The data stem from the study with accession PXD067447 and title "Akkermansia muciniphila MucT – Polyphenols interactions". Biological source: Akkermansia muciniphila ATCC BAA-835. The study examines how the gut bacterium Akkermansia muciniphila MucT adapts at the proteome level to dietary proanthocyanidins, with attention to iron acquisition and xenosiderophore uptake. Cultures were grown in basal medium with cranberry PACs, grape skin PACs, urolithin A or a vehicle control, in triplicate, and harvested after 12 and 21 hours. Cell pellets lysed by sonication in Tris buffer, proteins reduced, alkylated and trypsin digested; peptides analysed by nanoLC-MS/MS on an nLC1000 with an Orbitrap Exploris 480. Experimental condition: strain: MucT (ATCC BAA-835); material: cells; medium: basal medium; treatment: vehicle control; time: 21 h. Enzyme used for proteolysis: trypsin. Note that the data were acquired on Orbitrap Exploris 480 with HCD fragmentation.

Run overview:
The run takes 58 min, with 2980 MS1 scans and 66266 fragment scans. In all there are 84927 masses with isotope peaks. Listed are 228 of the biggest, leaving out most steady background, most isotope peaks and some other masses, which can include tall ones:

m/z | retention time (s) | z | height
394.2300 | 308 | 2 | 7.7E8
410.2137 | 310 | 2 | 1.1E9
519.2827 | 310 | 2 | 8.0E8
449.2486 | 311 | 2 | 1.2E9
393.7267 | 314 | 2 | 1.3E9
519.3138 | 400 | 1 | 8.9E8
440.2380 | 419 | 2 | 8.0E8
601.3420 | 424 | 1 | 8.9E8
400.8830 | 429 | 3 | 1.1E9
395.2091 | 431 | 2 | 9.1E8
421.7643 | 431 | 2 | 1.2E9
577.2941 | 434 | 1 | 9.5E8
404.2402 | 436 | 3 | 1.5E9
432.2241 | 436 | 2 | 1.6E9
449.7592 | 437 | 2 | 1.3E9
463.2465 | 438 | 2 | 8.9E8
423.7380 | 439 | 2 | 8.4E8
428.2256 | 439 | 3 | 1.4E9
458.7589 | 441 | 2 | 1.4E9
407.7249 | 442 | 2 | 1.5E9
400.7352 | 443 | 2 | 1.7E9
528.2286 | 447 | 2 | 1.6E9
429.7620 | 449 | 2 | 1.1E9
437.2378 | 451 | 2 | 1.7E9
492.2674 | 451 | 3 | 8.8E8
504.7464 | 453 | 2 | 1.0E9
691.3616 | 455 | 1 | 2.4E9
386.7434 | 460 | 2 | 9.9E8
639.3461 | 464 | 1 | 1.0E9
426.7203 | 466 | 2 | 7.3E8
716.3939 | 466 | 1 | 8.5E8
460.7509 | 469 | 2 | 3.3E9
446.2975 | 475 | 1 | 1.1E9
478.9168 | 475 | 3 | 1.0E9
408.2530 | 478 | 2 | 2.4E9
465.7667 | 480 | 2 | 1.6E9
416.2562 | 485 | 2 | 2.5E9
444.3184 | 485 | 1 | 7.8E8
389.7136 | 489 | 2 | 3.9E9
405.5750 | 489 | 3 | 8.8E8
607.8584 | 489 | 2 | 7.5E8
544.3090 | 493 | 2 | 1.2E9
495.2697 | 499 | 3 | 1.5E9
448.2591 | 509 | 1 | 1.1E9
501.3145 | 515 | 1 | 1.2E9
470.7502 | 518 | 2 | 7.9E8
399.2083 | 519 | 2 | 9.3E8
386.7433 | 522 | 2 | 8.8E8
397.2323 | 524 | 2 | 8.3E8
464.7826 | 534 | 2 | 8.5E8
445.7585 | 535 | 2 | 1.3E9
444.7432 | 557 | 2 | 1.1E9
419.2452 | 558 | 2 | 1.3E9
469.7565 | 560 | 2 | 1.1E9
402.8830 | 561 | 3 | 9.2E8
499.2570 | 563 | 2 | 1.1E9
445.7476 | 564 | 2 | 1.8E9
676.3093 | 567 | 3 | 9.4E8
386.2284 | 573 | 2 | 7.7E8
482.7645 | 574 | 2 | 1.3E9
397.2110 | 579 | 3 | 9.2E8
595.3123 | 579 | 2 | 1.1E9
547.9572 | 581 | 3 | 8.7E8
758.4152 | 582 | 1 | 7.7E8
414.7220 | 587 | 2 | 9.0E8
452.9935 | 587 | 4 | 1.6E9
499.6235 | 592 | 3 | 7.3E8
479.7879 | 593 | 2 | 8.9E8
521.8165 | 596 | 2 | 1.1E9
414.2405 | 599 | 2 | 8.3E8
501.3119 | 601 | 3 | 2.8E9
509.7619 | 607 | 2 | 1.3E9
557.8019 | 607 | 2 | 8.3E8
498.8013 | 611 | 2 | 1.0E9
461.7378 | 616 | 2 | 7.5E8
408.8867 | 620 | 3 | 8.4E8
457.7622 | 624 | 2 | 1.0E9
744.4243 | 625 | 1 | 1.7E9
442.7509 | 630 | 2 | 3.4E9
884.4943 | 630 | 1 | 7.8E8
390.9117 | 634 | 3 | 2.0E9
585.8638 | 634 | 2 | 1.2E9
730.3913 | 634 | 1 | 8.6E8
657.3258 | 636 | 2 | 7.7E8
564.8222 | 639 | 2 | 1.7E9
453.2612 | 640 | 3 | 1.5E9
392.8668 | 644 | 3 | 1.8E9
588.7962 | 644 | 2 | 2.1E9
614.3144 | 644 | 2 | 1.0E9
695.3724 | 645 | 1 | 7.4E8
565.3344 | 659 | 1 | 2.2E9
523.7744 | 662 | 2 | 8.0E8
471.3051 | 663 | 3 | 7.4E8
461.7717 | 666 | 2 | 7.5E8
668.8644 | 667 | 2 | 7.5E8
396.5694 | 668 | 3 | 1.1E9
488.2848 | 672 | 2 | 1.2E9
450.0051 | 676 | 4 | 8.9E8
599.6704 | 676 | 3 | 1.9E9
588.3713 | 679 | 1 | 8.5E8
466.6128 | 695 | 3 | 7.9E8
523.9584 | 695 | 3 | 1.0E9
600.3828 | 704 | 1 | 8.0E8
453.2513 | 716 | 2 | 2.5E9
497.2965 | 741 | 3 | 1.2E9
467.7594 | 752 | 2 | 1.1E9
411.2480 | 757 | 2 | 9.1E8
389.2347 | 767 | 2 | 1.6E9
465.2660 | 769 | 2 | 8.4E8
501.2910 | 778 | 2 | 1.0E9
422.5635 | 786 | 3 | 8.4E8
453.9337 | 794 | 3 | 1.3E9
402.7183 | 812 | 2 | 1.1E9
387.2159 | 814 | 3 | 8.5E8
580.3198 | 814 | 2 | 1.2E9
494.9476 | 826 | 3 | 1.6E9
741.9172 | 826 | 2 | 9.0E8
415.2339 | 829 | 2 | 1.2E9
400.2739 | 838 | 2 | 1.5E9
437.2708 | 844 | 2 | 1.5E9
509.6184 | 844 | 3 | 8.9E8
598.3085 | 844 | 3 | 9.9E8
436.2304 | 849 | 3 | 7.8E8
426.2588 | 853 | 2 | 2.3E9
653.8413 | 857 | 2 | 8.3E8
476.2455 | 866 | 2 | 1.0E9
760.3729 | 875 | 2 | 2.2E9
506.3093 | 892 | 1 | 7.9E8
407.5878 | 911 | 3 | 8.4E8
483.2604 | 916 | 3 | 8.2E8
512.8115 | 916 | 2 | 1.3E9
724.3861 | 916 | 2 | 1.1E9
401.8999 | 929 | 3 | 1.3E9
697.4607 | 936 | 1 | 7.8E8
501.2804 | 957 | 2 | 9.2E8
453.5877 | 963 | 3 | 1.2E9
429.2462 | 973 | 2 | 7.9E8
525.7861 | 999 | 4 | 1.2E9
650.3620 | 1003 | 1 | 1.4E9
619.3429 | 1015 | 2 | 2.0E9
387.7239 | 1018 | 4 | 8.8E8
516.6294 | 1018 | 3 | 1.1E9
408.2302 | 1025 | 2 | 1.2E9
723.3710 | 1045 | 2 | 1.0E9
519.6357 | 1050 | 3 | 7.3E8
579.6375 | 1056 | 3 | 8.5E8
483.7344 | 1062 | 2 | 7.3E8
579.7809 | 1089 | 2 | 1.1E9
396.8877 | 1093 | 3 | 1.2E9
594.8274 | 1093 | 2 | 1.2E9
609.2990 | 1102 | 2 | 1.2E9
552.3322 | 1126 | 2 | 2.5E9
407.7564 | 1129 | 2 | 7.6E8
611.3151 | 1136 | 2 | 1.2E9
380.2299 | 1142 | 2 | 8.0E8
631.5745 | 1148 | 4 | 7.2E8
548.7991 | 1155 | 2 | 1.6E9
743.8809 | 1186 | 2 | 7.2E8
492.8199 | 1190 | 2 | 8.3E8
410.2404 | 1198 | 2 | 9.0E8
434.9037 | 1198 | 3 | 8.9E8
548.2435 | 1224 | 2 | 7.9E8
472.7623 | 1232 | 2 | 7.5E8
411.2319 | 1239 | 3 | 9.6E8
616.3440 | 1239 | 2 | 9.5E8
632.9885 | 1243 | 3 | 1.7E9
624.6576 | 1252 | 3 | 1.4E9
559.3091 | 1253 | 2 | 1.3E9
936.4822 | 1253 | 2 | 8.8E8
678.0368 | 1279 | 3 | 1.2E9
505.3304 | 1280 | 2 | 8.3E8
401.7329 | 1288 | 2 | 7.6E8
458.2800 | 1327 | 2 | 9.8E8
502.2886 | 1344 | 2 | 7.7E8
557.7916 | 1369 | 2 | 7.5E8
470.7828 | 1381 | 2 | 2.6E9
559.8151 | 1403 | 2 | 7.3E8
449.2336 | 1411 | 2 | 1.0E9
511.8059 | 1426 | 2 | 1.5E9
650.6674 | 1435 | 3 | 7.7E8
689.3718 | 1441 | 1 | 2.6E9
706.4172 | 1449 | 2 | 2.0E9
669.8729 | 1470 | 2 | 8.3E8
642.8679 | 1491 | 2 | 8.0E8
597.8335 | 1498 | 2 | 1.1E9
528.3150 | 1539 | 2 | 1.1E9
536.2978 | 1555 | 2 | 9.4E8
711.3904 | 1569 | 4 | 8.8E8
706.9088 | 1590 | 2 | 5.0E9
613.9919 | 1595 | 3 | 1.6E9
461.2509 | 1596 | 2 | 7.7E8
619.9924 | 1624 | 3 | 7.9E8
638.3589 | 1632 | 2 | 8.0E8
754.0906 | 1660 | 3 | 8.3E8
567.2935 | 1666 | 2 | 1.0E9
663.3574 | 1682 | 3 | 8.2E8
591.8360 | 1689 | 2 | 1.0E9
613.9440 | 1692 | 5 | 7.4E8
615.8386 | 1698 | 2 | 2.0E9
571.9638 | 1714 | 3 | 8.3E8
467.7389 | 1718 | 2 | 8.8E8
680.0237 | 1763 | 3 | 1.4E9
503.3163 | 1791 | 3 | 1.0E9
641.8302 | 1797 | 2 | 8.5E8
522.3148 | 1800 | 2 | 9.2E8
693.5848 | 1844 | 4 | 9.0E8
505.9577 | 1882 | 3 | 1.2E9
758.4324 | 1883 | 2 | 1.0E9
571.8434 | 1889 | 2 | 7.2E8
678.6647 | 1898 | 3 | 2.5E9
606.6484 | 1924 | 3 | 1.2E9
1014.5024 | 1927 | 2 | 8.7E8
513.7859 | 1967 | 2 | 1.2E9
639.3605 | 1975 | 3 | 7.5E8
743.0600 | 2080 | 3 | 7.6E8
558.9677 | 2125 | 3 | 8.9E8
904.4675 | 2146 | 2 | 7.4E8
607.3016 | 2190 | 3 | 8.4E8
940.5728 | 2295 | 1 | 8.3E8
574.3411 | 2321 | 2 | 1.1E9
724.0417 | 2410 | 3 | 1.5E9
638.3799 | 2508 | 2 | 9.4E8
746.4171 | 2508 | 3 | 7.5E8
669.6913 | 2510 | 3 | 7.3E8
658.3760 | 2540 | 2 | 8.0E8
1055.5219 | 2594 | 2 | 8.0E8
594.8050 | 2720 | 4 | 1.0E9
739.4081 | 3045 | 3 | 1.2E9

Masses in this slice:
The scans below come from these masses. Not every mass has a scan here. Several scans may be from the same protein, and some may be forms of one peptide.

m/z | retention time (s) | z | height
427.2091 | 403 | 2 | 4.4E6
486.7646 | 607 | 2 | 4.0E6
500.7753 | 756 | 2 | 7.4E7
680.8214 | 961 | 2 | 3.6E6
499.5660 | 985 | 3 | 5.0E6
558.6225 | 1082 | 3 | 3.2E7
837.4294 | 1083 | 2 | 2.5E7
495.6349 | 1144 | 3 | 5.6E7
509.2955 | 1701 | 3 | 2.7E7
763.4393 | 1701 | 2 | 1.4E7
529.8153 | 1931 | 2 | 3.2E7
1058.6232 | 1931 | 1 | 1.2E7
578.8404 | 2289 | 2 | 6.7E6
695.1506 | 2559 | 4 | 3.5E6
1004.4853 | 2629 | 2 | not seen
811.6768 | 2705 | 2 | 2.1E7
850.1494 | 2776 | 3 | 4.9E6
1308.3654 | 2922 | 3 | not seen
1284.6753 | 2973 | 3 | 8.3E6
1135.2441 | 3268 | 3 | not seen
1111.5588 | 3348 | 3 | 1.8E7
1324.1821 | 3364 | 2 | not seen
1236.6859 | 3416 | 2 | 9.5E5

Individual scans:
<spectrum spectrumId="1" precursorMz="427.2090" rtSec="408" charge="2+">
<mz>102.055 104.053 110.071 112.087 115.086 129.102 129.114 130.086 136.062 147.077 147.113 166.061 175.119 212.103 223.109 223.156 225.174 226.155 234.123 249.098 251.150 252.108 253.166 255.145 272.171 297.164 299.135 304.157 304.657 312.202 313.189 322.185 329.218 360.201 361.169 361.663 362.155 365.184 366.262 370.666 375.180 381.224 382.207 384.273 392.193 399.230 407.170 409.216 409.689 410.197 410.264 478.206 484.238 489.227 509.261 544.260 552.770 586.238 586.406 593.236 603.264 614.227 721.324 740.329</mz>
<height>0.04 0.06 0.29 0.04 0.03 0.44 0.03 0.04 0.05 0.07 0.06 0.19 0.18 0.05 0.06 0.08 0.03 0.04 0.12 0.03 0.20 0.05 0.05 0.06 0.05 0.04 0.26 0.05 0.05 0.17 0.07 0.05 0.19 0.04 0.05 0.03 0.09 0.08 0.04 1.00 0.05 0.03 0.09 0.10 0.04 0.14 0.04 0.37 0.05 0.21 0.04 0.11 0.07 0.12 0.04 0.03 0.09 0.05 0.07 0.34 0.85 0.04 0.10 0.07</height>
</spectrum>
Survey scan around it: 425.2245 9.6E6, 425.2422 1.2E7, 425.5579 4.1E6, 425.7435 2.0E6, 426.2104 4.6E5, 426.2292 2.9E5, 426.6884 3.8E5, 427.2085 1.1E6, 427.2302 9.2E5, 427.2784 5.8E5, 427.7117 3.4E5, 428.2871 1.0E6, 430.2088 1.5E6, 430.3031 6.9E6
Ions assigned: y1 = 175.12, y2 = 272.17, y3 = 375.18, y4 = 489.23, y5 = 603.26, y6 = 740.33, y6^2 = 370.67, b2 = 251.15, y2-17 = 255.15, y5-17 = 586.24, y6-17^2 = 362.16, a2 = 223.16, internal HN = 252.11, imm. H = 110.07, imm. R-17 = 112.09, imm. R = 129.11
Best match: IHNNCPR
Confidence: 99%
Probable co-eluting peptide: MKDACER [z=2] - y3 = 407.17, y4 = 478.21, y5 = 593.24, y6 = 721.32

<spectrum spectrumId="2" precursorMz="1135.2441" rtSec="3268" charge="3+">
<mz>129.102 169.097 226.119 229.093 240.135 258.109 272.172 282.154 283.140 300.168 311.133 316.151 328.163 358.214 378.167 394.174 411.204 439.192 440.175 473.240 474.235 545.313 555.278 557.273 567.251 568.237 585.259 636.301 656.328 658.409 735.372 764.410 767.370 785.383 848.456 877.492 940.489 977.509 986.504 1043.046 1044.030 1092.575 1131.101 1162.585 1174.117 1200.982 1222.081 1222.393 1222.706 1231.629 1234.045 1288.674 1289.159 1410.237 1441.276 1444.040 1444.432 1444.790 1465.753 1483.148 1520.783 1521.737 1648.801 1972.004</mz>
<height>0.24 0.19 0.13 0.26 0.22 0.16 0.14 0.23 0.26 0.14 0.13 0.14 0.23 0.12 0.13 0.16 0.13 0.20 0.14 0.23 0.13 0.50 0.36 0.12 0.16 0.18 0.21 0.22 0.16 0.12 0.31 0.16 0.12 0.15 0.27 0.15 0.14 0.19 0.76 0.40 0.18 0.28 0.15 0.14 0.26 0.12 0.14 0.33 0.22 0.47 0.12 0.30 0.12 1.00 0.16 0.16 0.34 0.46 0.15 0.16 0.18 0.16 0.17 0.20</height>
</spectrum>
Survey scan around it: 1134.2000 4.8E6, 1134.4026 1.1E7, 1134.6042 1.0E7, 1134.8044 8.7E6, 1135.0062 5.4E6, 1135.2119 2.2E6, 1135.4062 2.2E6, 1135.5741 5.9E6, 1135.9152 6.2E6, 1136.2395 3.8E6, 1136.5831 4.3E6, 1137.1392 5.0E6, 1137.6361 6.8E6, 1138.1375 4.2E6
Ions assigned: y2 = 272.17, y9 = 1162.59, y14 = 1648.80, y17 = 1972.00, y17^2 = 986.50, y18^2 = 1043.05, y19^2 = 1092.58, y20^2 = 1174.12, y21^2 = 1231.63, y24^2 = 1410.24, b3 = 229.09, b4 = 328.16, b6 = 585.26, y17-18^2 = 977.51, y25-17^2 = 1465.75, b4-17 = 311.13, b5-18 = 439.19, b5-17 = 440.18, b6-18 = 567.25, b6-17 = 568.24, a4 = 300.17, a6 = 557.27, internal PFI = 358.21, internal DYV = 378.17, internal PFID = 473.24, internal PFIDY = 636.30, internal PFIDYV = 735.37
Best match: GNGVEQPFIDYVLPLIQGETAMQKEC(pam)SLPR
Confidence: 35%
Other candidates: something unlisted, probability 65%

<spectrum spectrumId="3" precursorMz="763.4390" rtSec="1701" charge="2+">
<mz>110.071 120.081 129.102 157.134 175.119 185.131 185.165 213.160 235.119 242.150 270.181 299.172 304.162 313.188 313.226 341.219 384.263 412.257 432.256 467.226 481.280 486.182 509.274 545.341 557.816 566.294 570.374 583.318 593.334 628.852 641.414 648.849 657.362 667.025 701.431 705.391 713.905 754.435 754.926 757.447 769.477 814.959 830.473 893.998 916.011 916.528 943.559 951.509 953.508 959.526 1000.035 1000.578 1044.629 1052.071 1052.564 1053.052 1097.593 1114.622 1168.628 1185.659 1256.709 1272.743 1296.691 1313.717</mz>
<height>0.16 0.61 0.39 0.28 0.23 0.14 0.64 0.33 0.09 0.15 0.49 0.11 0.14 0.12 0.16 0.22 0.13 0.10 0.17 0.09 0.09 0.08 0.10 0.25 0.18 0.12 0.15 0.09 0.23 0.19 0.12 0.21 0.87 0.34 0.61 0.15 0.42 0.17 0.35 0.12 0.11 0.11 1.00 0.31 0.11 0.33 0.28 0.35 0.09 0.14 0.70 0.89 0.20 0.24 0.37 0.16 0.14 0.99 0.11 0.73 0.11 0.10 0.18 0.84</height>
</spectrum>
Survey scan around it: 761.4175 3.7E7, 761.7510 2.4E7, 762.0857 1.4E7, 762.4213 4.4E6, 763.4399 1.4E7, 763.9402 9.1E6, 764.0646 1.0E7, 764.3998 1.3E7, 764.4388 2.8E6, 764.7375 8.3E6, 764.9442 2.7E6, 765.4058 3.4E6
Ions assigned: y1 = 175.12, y2 = 304.16, y3 = 432.26, y4 = 545.34, y6 = 701.43, y7 = 830.47, y8 = 943.56, y9 = 1000.58, y10 = 1114.62, y10^2 = 557.82, y11 = 1185.66, y11^2 = 593.33, y12^2 = 628.85, y13 = 1313.72, y13^2 = 657.36, y14^2 = 713.91, b2 = 213.16, b3 = 270.18, b4 = 341.22, b5 = 412.26, b7 = 583.32, y10-17 = 1097.59, y11-17 = 1168.63, y13-17 = 1296.69, y13-17^2 = 648.85, y14-17^2 = 705.39, b6-17 = 509.27, b7-17 = 566.29, a2 = 185.17, a4 = 313.23, a5 = 384.26, precursor-18^2 = 754.44, precursor-17^2 = 754.93, internal LGA = 242.15, internal LGAA = 313.19
Best match: VLGAANGIEGVLKER
Confidence: 99%
Probable co-eluting peptide: GSFPDSADLQEVKFQAPVKAR [z=3] - y5 = 570.37, y6 = 641.41, y9 = 1044.63, y11 = 1272.74

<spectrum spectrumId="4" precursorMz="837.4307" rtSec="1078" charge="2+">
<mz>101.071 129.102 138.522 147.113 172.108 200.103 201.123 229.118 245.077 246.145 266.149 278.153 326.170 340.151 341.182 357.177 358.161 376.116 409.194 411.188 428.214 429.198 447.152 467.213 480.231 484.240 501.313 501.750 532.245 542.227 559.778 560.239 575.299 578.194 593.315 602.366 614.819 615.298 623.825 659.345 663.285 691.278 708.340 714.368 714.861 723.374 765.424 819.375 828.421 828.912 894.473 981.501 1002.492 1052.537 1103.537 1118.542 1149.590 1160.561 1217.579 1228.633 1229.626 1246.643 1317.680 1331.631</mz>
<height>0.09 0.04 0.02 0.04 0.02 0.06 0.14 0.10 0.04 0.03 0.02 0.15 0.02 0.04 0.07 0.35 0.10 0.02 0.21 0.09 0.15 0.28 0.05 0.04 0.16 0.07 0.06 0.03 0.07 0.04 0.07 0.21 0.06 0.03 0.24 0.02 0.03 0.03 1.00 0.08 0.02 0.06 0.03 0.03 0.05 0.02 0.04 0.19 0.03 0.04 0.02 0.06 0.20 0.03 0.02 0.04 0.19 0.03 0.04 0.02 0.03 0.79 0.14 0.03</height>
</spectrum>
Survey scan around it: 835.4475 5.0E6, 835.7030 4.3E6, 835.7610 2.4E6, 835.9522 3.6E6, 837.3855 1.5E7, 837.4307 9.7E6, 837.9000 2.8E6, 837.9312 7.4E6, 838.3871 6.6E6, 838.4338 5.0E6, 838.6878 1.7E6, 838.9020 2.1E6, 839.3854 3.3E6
Ions assigned: y1 = 147.11, y4 = 501.31, y5 = 602.37, y6 = 765.42, y7 = 894.47, y8 = 981.50, y9 = 1052.54, y10 = 1149.59, y10^2 = 575.30, y11 = 1246.64, y11^2 = 623.83, y12 = 1317.68, y12^2 = 659.35, y13^2 = 723.37, b2 = 229.12, b3 = 357.18, b4 = 428.21, y1-18 = 129.10, y11-18 = 1228.63, y11-17 = 1229.63, y11-18^2 = 614.82, y13-18^2 = 714.37, y13-17^2 = 714.86, b3-17 = 340.15, b4-17 = 411.19, a2 = 201.12, precursor-18^2 = 828.42, precursor-17^2 = 828.91, internal QA-28 = 172.11, internal QA = 200.10, internal APP = 266.15, imm. Q = 101.07
Best match: DIQAPPASEYTPTRK
Confidence: 99%

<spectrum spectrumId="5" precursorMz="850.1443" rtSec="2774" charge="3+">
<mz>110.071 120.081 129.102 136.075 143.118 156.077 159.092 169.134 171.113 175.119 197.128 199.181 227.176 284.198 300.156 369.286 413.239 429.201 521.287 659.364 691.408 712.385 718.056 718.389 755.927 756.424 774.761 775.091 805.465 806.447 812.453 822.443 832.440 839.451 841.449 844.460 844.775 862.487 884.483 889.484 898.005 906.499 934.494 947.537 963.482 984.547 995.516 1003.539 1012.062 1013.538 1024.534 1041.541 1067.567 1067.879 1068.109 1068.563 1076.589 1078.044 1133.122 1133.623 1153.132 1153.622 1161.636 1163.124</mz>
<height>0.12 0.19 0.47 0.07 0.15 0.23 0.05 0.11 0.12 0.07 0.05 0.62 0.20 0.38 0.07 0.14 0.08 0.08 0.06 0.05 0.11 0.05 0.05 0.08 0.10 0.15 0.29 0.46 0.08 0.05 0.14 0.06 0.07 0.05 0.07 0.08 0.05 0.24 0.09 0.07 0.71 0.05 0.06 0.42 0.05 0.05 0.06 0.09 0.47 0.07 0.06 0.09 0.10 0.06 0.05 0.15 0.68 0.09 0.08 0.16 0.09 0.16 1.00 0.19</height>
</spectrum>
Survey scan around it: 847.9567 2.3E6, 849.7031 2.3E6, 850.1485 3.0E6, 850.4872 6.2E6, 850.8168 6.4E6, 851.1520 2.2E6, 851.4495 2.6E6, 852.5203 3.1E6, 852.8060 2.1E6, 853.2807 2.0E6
Ions assigned: y1 = 175.12, y5 = 659.36, y8^2 = 521.29, y11^2 = 691.41, y12^2 = 755.93, y13^2 = 805.47, y14^2 = 862.49, y15^2 = 898.01, y16^2 = 947.54, y17^2 = 1012.06, y18^2 = 1076.59, y19^2 = 1133.12, y20^2 = 1161.64, y20^3 = 774.76, y21^3 = 812.45, b2 = 227.18, b3 = 284.20, y8-17 = 1024.53, y15-17^2 = 889.48, y17-17^2 = 1003.54, y18-18^2 = 1067.57, y20-17^2 = 1153.13, a2 = 199.18, internal IG-28 = 143.12, internal VP-28 = 169.13, internal IG = 171.11, internal VP = 197.13, internal GLE = 300.16, internal IGLE = 413.24, internal GLEE = 429.20, imm. W = 159.09, y12^2 13C = 756.42, y20^3 13C = 775.09, y19^2 13C = 1133.62
Best match: LIGLEEVANVEKLVPREWINAR
Confidence: 99%

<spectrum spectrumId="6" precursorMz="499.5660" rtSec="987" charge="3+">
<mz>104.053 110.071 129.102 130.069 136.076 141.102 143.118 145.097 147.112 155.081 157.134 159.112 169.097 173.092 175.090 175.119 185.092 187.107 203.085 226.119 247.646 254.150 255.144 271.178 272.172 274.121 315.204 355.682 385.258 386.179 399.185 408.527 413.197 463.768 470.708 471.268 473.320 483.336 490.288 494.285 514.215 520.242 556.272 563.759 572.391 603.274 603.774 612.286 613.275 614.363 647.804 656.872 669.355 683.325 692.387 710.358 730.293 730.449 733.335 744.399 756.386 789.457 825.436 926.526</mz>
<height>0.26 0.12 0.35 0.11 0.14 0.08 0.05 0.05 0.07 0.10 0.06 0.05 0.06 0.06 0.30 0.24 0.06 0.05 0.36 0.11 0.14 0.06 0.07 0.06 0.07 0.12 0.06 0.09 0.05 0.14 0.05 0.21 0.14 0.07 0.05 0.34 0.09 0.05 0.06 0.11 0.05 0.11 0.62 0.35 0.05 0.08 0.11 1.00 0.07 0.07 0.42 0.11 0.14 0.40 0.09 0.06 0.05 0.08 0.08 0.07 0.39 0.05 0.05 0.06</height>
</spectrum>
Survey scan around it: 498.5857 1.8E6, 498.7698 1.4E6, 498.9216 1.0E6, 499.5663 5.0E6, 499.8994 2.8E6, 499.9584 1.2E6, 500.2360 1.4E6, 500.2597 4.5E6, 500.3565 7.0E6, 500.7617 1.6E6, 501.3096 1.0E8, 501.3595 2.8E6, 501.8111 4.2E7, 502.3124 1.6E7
Ions assigned: y1 = 175.12, y3 = 494.29, y3^2 = 247.65, y5 = 710.36, y5^2 = 355.68, y6^2 = 413.20, y7^2 = 470.71, y8^2 = 520.24, y9^2 = 563.76, y10^2 = 612.29, y10^3 = 408.53, y11^2 = 647.80, y12^2 = 683.33, b2 = 203.09, b3 = 274.12, y10-17^2 = 603.77, a2 = 175.09, internal AP-28 = 141.10, internal SV-28 = 159.11, internal AP = 169.10, internal PS = 185.09, internal SV = 187.11, internal PSVD = 399.19, internal PSVDD = 514.22, imm. M = 104.05, imm. Y = 136.08
Best match: MAAPSVDDTDYRR
Confidence: 99%

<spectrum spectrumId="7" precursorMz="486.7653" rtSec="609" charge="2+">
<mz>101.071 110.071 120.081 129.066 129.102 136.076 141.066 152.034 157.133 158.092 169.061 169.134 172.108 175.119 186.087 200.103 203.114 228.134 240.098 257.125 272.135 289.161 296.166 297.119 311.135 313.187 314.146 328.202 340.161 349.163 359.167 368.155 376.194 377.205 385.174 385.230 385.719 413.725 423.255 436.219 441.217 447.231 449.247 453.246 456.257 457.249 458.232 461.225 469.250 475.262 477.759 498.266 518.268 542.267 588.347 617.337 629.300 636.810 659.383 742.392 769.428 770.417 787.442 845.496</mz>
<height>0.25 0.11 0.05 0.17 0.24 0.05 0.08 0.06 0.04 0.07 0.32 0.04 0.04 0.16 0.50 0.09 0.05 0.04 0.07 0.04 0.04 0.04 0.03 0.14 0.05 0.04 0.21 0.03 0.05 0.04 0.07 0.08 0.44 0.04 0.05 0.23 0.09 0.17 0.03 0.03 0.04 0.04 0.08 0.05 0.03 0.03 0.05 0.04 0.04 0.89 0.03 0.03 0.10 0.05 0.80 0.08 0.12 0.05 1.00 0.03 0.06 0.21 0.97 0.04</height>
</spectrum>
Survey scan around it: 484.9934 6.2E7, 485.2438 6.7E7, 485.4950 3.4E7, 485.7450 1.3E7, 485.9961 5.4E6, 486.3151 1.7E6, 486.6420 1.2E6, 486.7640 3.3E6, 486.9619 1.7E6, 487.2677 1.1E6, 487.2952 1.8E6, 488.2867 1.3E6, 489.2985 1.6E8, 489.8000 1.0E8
Ions assigned: y1 = 175.12, y4 = 447.23, y5 = 518.27, y6 = 617.34, y8 = 787.44, b2 = 129.07, b3 = 186.09, y8-18 = 769.43, y8-17 = 770.42, a2 = 101.07, a3 = 158.09, precursor-18^2 = 477.76, internal GGL = 228.13, internal AGQ = 257.13
Best match: AGGGLVAGQSR
Confidence: 98%

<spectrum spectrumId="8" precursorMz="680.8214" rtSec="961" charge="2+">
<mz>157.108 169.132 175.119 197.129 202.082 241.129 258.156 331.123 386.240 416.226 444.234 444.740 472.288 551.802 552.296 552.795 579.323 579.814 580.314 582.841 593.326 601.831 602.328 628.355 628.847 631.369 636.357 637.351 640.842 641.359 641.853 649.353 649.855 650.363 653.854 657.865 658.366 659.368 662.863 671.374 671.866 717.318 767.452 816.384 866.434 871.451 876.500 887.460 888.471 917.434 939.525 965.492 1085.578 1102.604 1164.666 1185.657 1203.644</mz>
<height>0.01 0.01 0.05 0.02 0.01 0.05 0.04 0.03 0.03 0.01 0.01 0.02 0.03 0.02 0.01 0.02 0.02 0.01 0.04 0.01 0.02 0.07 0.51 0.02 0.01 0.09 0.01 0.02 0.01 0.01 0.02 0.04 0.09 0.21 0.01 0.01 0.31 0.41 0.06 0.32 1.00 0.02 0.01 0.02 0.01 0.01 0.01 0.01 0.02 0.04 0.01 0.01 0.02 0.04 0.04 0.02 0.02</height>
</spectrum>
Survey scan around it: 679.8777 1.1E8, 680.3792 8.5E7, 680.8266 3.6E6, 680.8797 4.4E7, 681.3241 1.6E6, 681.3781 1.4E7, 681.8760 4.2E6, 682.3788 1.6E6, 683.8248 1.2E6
Ions assigned: y1 = 175.12, y4 = 416.23, y7 = 717.32, y8 = 816.38, y9 = 917.43, b2 = 202.08, b3 = 331.12, y1-18 = 157.11
Best match: SNEITVDADGSPR
Confidence: 90%

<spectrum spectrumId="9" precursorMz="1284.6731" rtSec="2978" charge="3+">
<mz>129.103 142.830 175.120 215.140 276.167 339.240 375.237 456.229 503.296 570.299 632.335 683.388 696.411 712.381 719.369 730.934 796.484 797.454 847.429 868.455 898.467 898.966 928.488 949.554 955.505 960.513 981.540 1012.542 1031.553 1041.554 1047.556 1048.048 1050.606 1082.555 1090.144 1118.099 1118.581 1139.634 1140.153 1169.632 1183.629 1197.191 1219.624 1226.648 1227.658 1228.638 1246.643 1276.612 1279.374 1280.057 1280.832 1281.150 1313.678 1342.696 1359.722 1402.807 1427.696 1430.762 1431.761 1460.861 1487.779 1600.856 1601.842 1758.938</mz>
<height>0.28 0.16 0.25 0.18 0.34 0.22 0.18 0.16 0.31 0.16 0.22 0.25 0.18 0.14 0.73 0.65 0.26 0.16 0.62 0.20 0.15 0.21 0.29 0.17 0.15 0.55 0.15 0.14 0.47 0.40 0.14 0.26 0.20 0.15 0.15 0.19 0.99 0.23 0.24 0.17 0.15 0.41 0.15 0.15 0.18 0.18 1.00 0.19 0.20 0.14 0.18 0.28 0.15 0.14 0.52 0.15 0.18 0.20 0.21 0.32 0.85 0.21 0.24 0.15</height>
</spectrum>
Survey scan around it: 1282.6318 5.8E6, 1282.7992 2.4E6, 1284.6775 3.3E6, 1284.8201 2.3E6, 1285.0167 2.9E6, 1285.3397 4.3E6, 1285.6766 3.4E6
Ions assigned: y1 = 175.12, y2 = 276.17, y3 = 375.24, y4 = 503.30, y5 = 632.34, y6 = 719.37, y7 = 847.43, y8 = 960.51, y9 = 1031.55, y10 = 1118.58, y11 = 1246.64, y12 = 1359.72, y13 = 1430.76, y14 = 1487.78, y15 = 1600.86, y17 = 1758.94, b4 = 456.23, b7 = 712.38, b9 = 928.49, b10 = 1041.55, b12 = 1226.65, b13 = 1313.68, b15 = 1427.70, b19^2 = 898.47, b22^2 = 1047.56, y11-18 = 1228.64, y12-17 = 1342.70, b23-17^2 = 1082.56, b34-18^2 = 1601.84, internal PLK = 339.24, b19^2 13C = 898.97, b12 13C = 1227.66, y13 13C = 1431.76
Best match: MNPLKGACIIGQSGGPTAVINASALGAIQSALQSEQVTR
Confidence: 99%

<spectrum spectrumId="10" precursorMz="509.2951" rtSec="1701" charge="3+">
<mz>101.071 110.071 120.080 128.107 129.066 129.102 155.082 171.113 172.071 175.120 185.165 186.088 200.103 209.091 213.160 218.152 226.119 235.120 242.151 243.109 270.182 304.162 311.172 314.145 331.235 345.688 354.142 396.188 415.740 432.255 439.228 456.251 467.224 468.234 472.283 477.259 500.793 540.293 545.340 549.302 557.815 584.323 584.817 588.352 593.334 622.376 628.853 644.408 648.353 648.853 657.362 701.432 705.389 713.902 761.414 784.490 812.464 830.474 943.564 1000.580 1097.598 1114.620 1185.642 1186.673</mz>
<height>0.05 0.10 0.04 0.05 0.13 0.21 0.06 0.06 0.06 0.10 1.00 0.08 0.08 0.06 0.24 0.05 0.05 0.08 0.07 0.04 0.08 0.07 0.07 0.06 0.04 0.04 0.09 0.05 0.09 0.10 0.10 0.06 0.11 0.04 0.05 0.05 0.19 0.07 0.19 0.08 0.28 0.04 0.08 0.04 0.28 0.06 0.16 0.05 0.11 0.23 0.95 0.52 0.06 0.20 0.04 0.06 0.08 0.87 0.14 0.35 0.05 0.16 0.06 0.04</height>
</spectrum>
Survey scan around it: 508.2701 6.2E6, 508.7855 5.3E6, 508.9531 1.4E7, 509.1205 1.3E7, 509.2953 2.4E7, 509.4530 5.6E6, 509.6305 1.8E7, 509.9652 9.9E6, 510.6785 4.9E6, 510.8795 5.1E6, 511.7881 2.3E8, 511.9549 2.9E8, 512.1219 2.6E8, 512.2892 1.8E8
Same neutral mass as scan 3, at another charge and at about the same time. Recurring here: scan 3's y8, y9, y10, y10^2, y11^2, y12^2, y13^2 and y14^2.
Ions assigned: y1 = 175.12, y2 = 304.16, y3 = 432.26, y4 = 545.34, y5 = 644.41, y6 = 701.43, y7 = 830.47, y7^2 = 415.74, y8 = 943.56, y8^2 = 472.28, y9 = 1000.58, y9^2 = 500.79, y10 = 1114.62, y10^2 = 557.82, y11^2 = 593.33, y12^2 = 628.85, y13^2 = 657.36, y14^2 = 713.90, b2 = 213.16, b3 = 270.18, y7-18 = 812.46, y10-17 = 1097.60, y10-17^2 = 549.30, y11-18^2 = 584.32, y11-17^2 = 584.82, y13-18^2 = 648.35, y13-17^2 = 648.85, y14-17^2 = 705.39, a2 = 185.17, internal GA-28 = 101.07, internal GA = 129.07, internal LG = 171.11, internal NG = 172.07, internal AN = 186.09, internal GAA = 200.10, internal LGA = 242.15, internal ANG = 243.11, internal GAAN = 314.15
Best match: VLGAANGIEGVLKER
Confidence: 99%

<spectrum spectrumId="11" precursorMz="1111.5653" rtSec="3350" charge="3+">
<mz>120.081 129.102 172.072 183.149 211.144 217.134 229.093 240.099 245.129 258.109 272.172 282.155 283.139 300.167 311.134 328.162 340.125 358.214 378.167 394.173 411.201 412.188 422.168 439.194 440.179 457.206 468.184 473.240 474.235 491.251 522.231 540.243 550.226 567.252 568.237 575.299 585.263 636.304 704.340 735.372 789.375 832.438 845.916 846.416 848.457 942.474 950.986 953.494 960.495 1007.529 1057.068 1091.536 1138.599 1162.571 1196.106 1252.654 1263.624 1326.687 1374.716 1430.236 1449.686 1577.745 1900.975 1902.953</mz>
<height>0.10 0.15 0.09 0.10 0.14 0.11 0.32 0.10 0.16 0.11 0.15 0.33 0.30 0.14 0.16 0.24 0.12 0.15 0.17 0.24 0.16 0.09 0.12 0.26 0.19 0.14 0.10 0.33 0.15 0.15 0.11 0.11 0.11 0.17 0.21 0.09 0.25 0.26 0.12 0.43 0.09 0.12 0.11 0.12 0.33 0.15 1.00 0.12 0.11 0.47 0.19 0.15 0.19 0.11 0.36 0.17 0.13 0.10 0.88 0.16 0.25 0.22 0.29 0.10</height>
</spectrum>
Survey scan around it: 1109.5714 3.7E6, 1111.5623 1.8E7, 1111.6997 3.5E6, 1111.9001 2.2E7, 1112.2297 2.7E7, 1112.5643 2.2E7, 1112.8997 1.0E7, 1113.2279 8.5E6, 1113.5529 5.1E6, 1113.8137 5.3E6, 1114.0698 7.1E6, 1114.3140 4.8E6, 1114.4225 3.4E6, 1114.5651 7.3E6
Ions assigned: y2 = 272.17, y5 = 575.30, y6 = 704.34, y7 = 832.44, y8 = 960.50, y9 = 1091.54, y10 = 1162.57, y11 = 1263.62, y13 = 1449.69, y14 = 1577.75, y14^2 = 789.38, y15^2 = 845.92, y17 = 1900.98, y17^2 = 950.99, y18^2 = 1007.53, y19^2 = 1057.07, y20^2 = 1138.60, y21^2 = 1196.11, y22^2 = 1252.65, y24^2 = 1374.72, b2 = 172.07, b3 = 229.09, b4 = 328.16, b5 = 457.21, b6 = 585.26, b9 = 942.47, y25-17^2 = 1430.24, b4-17 = 311.13, b5-18 = 439.19, b5-17 = 440.18, b6-18 = 567.25, b6-17 = 568.24, a4 = 300.17, internal LP-28 = 183.15, internal LP = 211.14, internal PF-28 = 217.13, internal EQ-18 = 240.10, internal PF = 245.13, internal EQ = 258.11, internal PFI = 358.21, internal DYV = 378.17, internal PFID = 473.24, internal IDYV = 491.25, internal PFIDY = 636.30, internal PFIDYV = 735.37, imm. F = 120.08, y15^2 13C = 846.42
Best match: GNGVEQPFIDYVLPLIQGETAMQKECSLPR
Confidence: 99%

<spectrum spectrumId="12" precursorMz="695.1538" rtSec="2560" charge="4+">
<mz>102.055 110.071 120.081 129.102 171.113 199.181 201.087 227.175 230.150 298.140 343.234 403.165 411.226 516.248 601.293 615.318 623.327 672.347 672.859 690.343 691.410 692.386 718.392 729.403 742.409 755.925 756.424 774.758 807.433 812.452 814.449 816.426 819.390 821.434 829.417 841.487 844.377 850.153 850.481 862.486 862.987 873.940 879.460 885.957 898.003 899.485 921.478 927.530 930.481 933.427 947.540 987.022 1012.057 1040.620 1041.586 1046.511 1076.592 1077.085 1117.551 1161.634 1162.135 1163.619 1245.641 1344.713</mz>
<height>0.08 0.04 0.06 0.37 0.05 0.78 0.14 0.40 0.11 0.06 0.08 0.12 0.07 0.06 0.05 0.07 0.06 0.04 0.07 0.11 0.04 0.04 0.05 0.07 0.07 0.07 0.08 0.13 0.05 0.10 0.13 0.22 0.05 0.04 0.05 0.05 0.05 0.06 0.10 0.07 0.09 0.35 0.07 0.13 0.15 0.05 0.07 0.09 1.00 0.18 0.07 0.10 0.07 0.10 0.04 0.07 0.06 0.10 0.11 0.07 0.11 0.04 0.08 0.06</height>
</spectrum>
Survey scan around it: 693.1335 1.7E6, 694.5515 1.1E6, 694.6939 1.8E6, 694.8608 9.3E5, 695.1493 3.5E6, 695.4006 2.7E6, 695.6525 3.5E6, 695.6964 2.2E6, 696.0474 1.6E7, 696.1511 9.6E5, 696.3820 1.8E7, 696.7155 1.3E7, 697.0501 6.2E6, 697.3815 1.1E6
Compared with scan 5, the neutral mass is about 229.18 Da heavier. Recurring here: that scan's y14^2, y15^2, y16^2, y17^2, y18^2, y20^2, y20^3 and y21^3.
Ions assigned: y11^2 = 691.41, y12^2 = 755.93, y14^2 = 862.49, y15^2 = 898.00, y16^2 = 947.54, y17^2 = 1012.06, y18^2 = 1076.59, y20^2 = 1161.63, y20^3 = 774.76, y21^3 = 812.45, y22^3 = 850.15, b2 = 230.15, b3 = 343.23, imm. E = 102.06, y12^2 13C = 756.42, y22^3 13C = 850.48, y14^2 13C = 862.99, y18^2 13C = 1077.09, y20^2 13C = 1162.14
Best match: TKLIGLEEVANVEKLVPREWINAR
Confidence: 90%

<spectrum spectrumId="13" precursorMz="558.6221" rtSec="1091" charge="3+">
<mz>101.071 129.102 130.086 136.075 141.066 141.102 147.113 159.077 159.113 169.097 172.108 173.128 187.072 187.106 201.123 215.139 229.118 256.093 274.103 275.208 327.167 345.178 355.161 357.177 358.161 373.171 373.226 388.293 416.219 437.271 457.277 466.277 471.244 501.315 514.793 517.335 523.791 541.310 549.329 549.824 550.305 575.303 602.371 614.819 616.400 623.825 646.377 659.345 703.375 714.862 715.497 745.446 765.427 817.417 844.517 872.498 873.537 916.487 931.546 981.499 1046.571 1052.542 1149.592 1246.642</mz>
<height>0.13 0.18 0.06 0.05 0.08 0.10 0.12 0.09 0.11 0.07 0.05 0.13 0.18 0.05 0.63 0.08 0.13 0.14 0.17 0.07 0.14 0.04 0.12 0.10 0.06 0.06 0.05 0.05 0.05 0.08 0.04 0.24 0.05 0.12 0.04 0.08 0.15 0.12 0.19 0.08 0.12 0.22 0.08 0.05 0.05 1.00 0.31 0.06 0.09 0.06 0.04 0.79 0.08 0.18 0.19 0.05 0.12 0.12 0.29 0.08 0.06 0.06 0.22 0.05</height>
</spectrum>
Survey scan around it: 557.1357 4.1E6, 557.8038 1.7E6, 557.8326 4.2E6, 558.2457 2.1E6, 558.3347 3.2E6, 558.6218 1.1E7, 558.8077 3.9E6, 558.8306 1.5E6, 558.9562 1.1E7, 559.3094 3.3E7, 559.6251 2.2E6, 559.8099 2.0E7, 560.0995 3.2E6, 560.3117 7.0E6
The same neutral mass as scan 4, in a different charge state and at about the same time. The peaks in common include that scan's y6, y8, y9, y10, y10^2, y11, y11^2 and y12^2.
Ions assigned: y1 = 147.11, y4 = 501.32, y6 = 765.43, y8 = 981.50, y9 = 1052.54, y10 = 1149.59, y10^2 = 575.30, y11 = 1246.64, y11^2 = 623.83, y12^2 = 659.35, b2 = 229.12, b3 = 357.18, y1-18 = 129.10, y1-17 = 130.09, y11-18^2 = 614.82, y13-17^2 = 714.86, a2 = 201.12, imm. Q = 101.07, imm. Y = 136.08
Best match: DIQAPPASEYTPTRK
Confidence: 99%

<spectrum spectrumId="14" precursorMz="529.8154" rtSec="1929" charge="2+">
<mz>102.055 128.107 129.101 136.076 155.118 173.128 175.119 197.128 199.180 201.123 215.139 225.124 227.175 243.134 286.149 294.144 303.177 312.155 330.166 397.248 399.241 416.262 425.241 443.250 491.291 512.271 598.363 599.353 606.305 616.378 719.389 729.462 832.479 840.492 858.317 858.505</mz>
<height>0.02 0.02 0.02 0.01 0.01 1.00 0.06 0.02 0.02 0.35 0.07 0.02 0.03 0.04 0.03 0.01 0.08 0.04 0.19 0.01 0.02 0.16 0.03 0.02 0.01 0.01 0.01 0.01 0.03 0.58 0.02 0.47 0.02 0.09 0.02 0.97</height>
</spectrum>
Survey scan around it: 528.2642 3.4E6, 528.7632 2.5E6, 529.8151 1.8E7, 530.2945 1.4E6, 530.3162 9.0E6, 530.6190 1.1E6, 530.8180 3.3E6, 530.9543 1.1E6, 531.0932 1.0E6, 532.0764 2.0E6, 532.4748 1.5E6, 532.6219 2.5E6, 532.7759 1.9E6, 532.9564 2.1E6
Ions assigned: y1 = 175.12, y2 = 303.18, y3 = 416.26, y5 = 616.38, y6 = 729.46, y7 = 858.51, b2 = 201.12, b3 = 330.17, b4 = 443.25, y2-17 = 286.15, y5-18 = 598.36, y5-17 = 599.35, y7-18 = 840.49, b3-18 = 312.16, b4-18 = 425.24, b5-18 = 512.27, a2 = 173.13, internal LL-28 = 199.18, internal IE-28 = 215.14, internal IE-18 = 225.12, internal LL = 227.18, internal IE = 243.13, imm. E = 102.06
Best match: SIELSLLQR
Confidence: 99%

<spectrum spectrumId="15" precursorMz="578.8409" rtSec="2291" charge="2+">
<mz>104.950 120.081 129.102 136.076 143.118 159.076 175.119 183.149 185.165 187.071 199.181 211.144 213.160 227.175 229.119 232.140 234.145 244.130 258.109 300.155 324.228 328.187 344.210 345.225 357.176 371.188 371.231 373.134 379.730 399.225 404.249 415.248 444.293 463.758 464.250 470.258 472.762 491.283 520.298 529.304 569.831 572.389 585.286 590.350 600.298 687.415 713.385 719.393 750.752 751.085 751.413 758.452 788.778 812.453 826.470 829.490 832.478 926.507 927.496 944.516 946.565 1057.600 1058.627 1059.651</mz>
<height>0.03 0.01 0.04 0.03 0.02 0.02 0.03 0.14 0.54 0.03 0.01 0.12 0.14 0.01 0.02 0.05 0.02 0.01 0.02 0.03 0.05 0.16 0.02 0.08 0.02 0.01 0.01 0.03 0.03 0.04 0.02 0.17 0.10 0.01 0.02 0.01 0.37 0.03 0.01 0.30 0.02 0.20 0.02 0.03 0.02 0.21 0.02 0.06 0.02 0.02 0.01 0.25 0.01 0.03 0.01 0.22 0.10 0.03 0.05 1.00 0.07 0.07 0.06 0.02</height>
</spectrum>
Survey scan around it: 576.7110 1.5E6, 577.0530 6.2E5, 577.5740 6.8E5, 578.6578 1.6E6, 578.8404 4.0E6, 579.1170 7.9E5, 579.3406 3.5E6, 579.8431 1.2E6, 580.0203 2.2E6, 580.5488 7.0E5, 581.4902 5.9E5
Ions assigned: y1 = 175.12, y2 = 232.14, y3 = 345.23, y4 = 444.29, y8 = 944.52, y8^2 = 472.76, b2 = 213.16, b6 = 713.39, b7 = 812.45, y8-18 = 926.51, y8-17 = 927.50, y8-18^2 = 463.76, y8-17^2 = 464.25, a2 = 185.17, precursor-18^2 = 569.83, internal DVL = 328.19
Best match: IVRQTDVLGR
Confidence: 85%
Other candidates: something unlisted, probability 15%

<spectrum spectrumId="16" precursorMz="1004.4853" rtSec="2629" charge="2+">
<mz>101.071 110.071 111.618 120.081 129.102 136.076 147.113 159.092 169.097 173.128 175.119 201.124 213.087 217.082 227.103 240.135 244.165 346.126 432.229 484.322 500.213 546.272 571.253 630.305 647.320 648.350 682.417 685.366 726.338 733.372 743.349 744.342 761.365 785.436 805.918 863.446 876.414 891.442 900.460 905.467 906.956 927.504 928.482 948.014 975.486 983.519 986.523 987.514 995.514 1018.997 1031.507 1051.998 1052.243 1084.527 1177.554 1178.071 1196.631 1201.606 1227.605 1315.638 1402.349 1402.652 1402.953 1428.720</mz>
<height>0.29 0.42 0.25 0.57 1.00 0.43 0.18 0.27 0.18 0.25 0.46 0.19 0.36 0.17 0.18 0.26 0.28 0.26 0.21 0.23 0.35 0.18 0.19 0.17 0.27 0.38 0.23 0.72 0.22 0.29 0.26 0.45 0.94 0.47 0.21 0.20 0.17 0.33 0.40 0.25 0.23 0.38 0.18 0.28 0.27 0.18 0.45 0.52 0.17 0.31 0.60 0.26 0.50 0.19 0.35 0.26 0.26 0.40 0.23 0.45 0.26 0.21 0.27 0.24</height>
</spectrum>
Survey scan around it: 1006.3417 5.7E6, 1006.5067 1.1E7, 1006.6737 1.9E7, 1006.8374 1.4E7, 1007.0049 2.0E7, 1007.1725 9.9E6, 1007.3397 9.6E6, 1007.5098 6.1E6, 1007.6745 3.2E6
Ions assigned: y1 = 175.12, y4 = 484.32, y6 = 682.42, y7 = 785.44, y8 = 900.46, y9 = 1031.51, y11 = 1201.61, y12 = 1315.64, y13 = 1428.72, imm. F = 120.08
Best match: SFSEELNGLMDCPTPLVR
Confidence: 99%

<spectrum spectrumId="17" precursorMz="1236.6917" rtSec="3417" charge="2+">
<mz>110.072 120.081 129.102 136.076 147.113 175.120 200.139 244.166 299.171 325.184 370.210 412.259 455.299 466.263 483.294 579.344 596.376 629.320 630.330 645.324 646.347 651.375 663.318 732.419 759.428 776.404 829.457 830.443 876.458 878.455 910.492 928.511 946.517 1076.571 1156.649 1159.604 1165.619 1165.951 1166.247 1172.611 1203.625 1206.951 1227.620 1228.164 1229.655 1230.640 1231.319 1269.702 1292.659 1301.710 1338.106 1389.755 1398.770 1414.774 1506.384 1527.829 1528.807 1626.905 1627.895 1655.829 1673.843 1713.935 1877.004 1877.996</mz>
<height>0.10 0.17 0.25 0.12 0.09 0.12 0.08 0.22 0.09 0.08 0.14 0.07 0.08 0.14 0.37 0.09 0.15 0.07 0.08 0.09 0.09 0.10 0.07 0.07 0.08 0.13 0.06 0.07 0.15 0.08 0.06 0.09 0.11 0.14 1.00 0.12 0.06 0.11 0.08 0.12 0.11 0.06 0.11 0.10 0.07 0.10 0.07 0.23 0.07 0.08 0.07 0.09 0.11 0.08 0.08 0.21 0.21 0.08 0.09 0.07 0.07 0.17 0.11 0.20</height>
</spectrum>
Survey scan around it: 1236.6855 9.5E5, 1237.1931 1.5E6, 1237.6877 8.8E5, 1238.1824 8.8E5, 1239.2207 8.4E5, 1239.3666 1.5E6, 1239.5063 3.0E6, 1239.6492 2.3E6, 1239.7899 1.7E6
Ions assigned: y1 = 175.12, y5 = 663.32, y6 = 776.40, y8 = 946.52, y10 = 1156.65, y12 = 1398.77, y13 = 1527.83, y14 = 1626.91, y15 = 1713.94, y16 = 1877.00, b4 = 370.21, b5 = 483.29, b6 = 596.38, b7 = 759.43, b11 = 1203.63, b5-17 = 466.26, b6-17 = 579.34, b8-17 = 829.46, b9-17 = 928.51, a5 = 455.30, precursor-17^2 = 1228.16, internal IAN = 299.17, internal IANL = 412.26, imm. Y = 136.08, y14 13C = 1627.90, y16 13C = 1878.00
Best match: AIANLIYSVEEIPLGIINWTSR
Confidence: 90%

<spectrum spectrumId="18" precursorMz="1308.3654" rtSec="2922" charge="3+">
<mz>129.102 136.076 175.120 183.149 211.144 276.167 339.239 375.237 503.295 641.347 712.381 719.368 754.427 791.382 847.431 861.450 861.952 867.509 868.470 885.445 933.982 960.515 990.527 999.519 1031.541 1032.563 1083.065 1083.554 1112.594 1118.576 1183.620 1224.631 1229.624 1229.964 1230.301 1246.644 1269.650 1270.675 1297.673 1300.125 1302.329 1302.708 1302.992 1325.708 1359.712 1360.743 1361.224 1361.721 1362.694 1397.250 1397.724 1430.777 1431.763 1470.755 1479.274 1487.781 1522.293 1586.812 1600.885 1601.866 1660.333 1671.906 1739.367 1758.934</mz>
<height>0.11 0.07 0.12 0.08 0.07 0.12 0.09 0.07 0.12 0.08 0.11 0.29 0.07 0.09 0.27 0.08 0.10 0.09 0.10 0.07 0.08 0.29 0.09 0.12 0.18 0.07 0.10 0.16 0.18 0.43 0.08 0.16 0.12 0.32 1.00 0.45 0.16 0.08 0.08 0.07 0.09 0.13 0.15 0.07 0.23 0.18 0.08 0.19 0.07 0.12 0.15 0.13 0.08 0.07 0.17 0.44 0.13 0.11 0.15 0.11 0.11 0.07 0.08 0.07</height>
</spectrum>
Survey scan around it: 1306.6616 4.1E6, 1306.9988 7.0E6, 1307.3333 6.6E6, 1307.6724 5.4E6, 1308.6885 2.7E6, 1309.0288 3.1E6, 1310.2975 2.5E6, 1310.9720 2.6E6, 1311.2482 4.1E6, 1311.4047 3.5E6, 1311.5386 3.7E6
Relative to scan 9, this peptide measures about 71.08 Da heavier. The peaks in common include scan 9's y9, y10, y11, y12, y13, y14, y15 and y17.
Ions assigned: y1 = 175.12, y2 = 276.17, y3 = 375.24, y4 = 503.30, y6 = 719.37, y7 = 847.43, y8 = 960.52, y9 = 1031.54, y10 = 1118.58, y11 = 1246.64, y12 = 1359.71, y13 = 1430.78, y14 = 1487.78, y15 = 1600.89, y16 = 1671.91, y17 = 1758.93, b6 = 641.35, b7 = 712.38, b9 = 999.52, b10 = 1112.59, b12 = 1297.67, b19^2 = 933.98, b20^2 = 990.53, b22^2 = 1083.07, y11-17 = 1229.62, y14-17 = 1470.76, y29-18^2 = 1397.25, y29-17^2 = 1397.72, internal PL-28 = 183.15, internal PL = 211.14, internal PLK = 339.24
Best match: MNPLKGAC(pam)IIGQSGGPTAVINASALGAIQSALQSEQVTR
Confidence: 70%
Other candidates: something unlisted, probability 30%

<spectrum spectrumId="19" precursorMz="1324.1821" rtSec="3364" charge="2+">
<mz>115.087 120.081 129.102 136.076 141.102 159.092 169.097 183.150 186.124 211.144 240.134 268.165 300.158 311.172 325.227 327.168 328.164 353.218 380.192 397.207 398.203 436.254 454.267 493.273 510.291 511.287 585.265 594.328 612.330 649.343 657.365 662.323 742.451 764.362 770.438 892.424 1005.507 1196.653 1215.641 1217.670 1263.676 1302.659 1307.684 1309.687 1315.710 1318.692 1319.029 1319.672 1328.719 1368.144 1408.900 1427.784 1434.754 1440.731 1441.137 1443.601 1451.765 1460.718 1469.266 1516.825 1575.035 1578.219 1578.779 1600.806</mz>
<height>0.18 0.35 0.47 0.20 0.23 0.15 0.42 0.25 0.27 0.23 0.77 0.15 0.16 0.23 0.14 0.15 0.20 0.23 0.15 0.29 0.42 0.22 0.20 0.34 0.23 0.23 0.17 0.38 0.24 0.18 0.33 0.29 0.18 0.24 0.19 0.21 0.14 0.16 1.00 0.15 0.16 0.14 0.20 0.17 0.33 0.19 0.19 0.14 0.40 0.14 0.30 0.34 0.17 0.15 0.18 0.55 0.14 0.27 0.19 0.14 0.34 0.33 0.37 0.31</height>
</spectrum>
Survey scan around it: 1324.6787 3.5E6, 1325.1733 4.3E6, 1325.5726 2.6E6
Compared with scan 11, this peptide measures about 685.32 Da lighter. Shared peaks include that scan's b4 and b6. Shifted by that mass: that scan's y13 to 764.36 (y7 here), y14 to 892.42 (y8 here), y17 to 1215.64 (y11 here).
Ions assigned: y7 = 764.36, y8 = 892.42, y9 = 1005.51, y11 = 1215.64, y12 = 1328.72, y13 = 1427.78, b4 = 328.16, b6 = 585.27, y1-18 = 129.10, imm. F = 120.08, imm. Y = 136.08
Best match: GNGVEQPFIDYVLPLIQGETAMQK
Confidence: 90%

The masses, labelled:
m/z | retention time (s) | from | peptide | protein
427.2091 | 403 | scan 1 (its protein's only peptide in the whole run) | IHNNCPR | Hydrogenase (NiFe) small subunit HydA (B2UPQ9) (rests on one peptide)
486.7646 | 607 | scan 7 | AGGGLVAGQSR | YD repeat protein (B2UR84)
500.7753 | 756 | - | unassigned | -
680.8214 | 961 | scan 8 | SNEITVDADGSPR | YD repeat protein (B2UR84)
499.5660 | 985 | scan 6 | MAAPSVDDTDYRR | pfp
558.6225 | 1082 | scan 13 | DIQAPPASEYTPTRK | Exosortase system-associated protein, TIGR04073 family (B2UQ93)
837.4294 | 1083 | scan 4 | DIQAPPASEYTPTRK | Exosortase system-associated protein, TIGR04073 family (B2UQ93)
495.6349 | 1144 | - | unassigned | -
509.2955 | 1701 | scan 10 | VLGAANGIEGVLKER | pfp
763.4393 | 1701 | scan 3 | VLGAANGIEGVLKER | pfp
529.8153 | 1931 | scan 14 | SIELSLLQR | pfp
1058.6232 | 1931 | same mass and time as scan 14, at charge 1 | SIELSLLQR | pfp
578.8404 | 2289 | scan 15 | IVRQTDVLGR | YD repeat protein (B2UR84)
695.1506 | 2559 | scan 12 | TKLIGLEEVANVEKLVPREWINAR | pfp
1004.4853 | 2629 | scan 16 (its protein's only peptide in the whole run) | SFSEELNGLMDCPTPLVR | Biotin and thiamin synthesis associated (B2UR58) (rests on one peptide)
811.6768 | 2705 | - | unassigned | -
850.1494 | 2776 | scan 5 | LIGLEEVANVEKLVPREWINAR | pfp
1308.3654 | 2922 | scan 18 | MNPLKGAC(pam)IIGQSGGPTAVINASALGAIQSALQSEQVTR (uncertain) | pfp, if the peptide is right
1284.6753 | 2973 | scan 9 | MNPLKGACIIGQSGGPTAVINASALGAIQSALQSEQVTR | pfp
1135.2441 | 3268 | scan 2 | GNGVEQPFIDYVLPLIQGETAMQKEC(pam)SLPR (only a guess) | pfp, if the peptide is right
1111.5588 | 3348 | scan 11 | GNGVEQPFIDYVLPLIQGETAMQKECSLPR | pfp
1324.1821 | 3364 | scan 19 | GNGVEQPFIDYVLPLIQGETAMQK | pfp
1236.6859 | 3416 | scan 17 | AIANLIYSVEEIPLGIINWTSR | Exosortase system-associated protein, TIGR04073 family (B2UQ93)

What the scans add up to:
- Scans 3, 5, 6, 9, 10, 11, 12, 14 and 19: 8 peptides of Pyrophosphate--fructose 6-phosphate 1-phosphotransferase (pfp, B2UM45). These scans cover residues 1-54, 84-96, 290-298 and 347-400 of its 414 residues. Scans 2 and 18 may belong here too.
- Scans 4, 13 and 17: 2 peptides of Exosortase system-associated protein, TIGR04073 family (Amuc_0794, B2UQ93). These scans cover residues 21-35 and 39-60 of its 144 residues.
- Scans 7, 8 and 15: 3 peptides of YD repeat protein (Amuc_1143, B2UR84). These scans cover residues 715-725, 862-871 and 1803-1815 of its 1991 residues.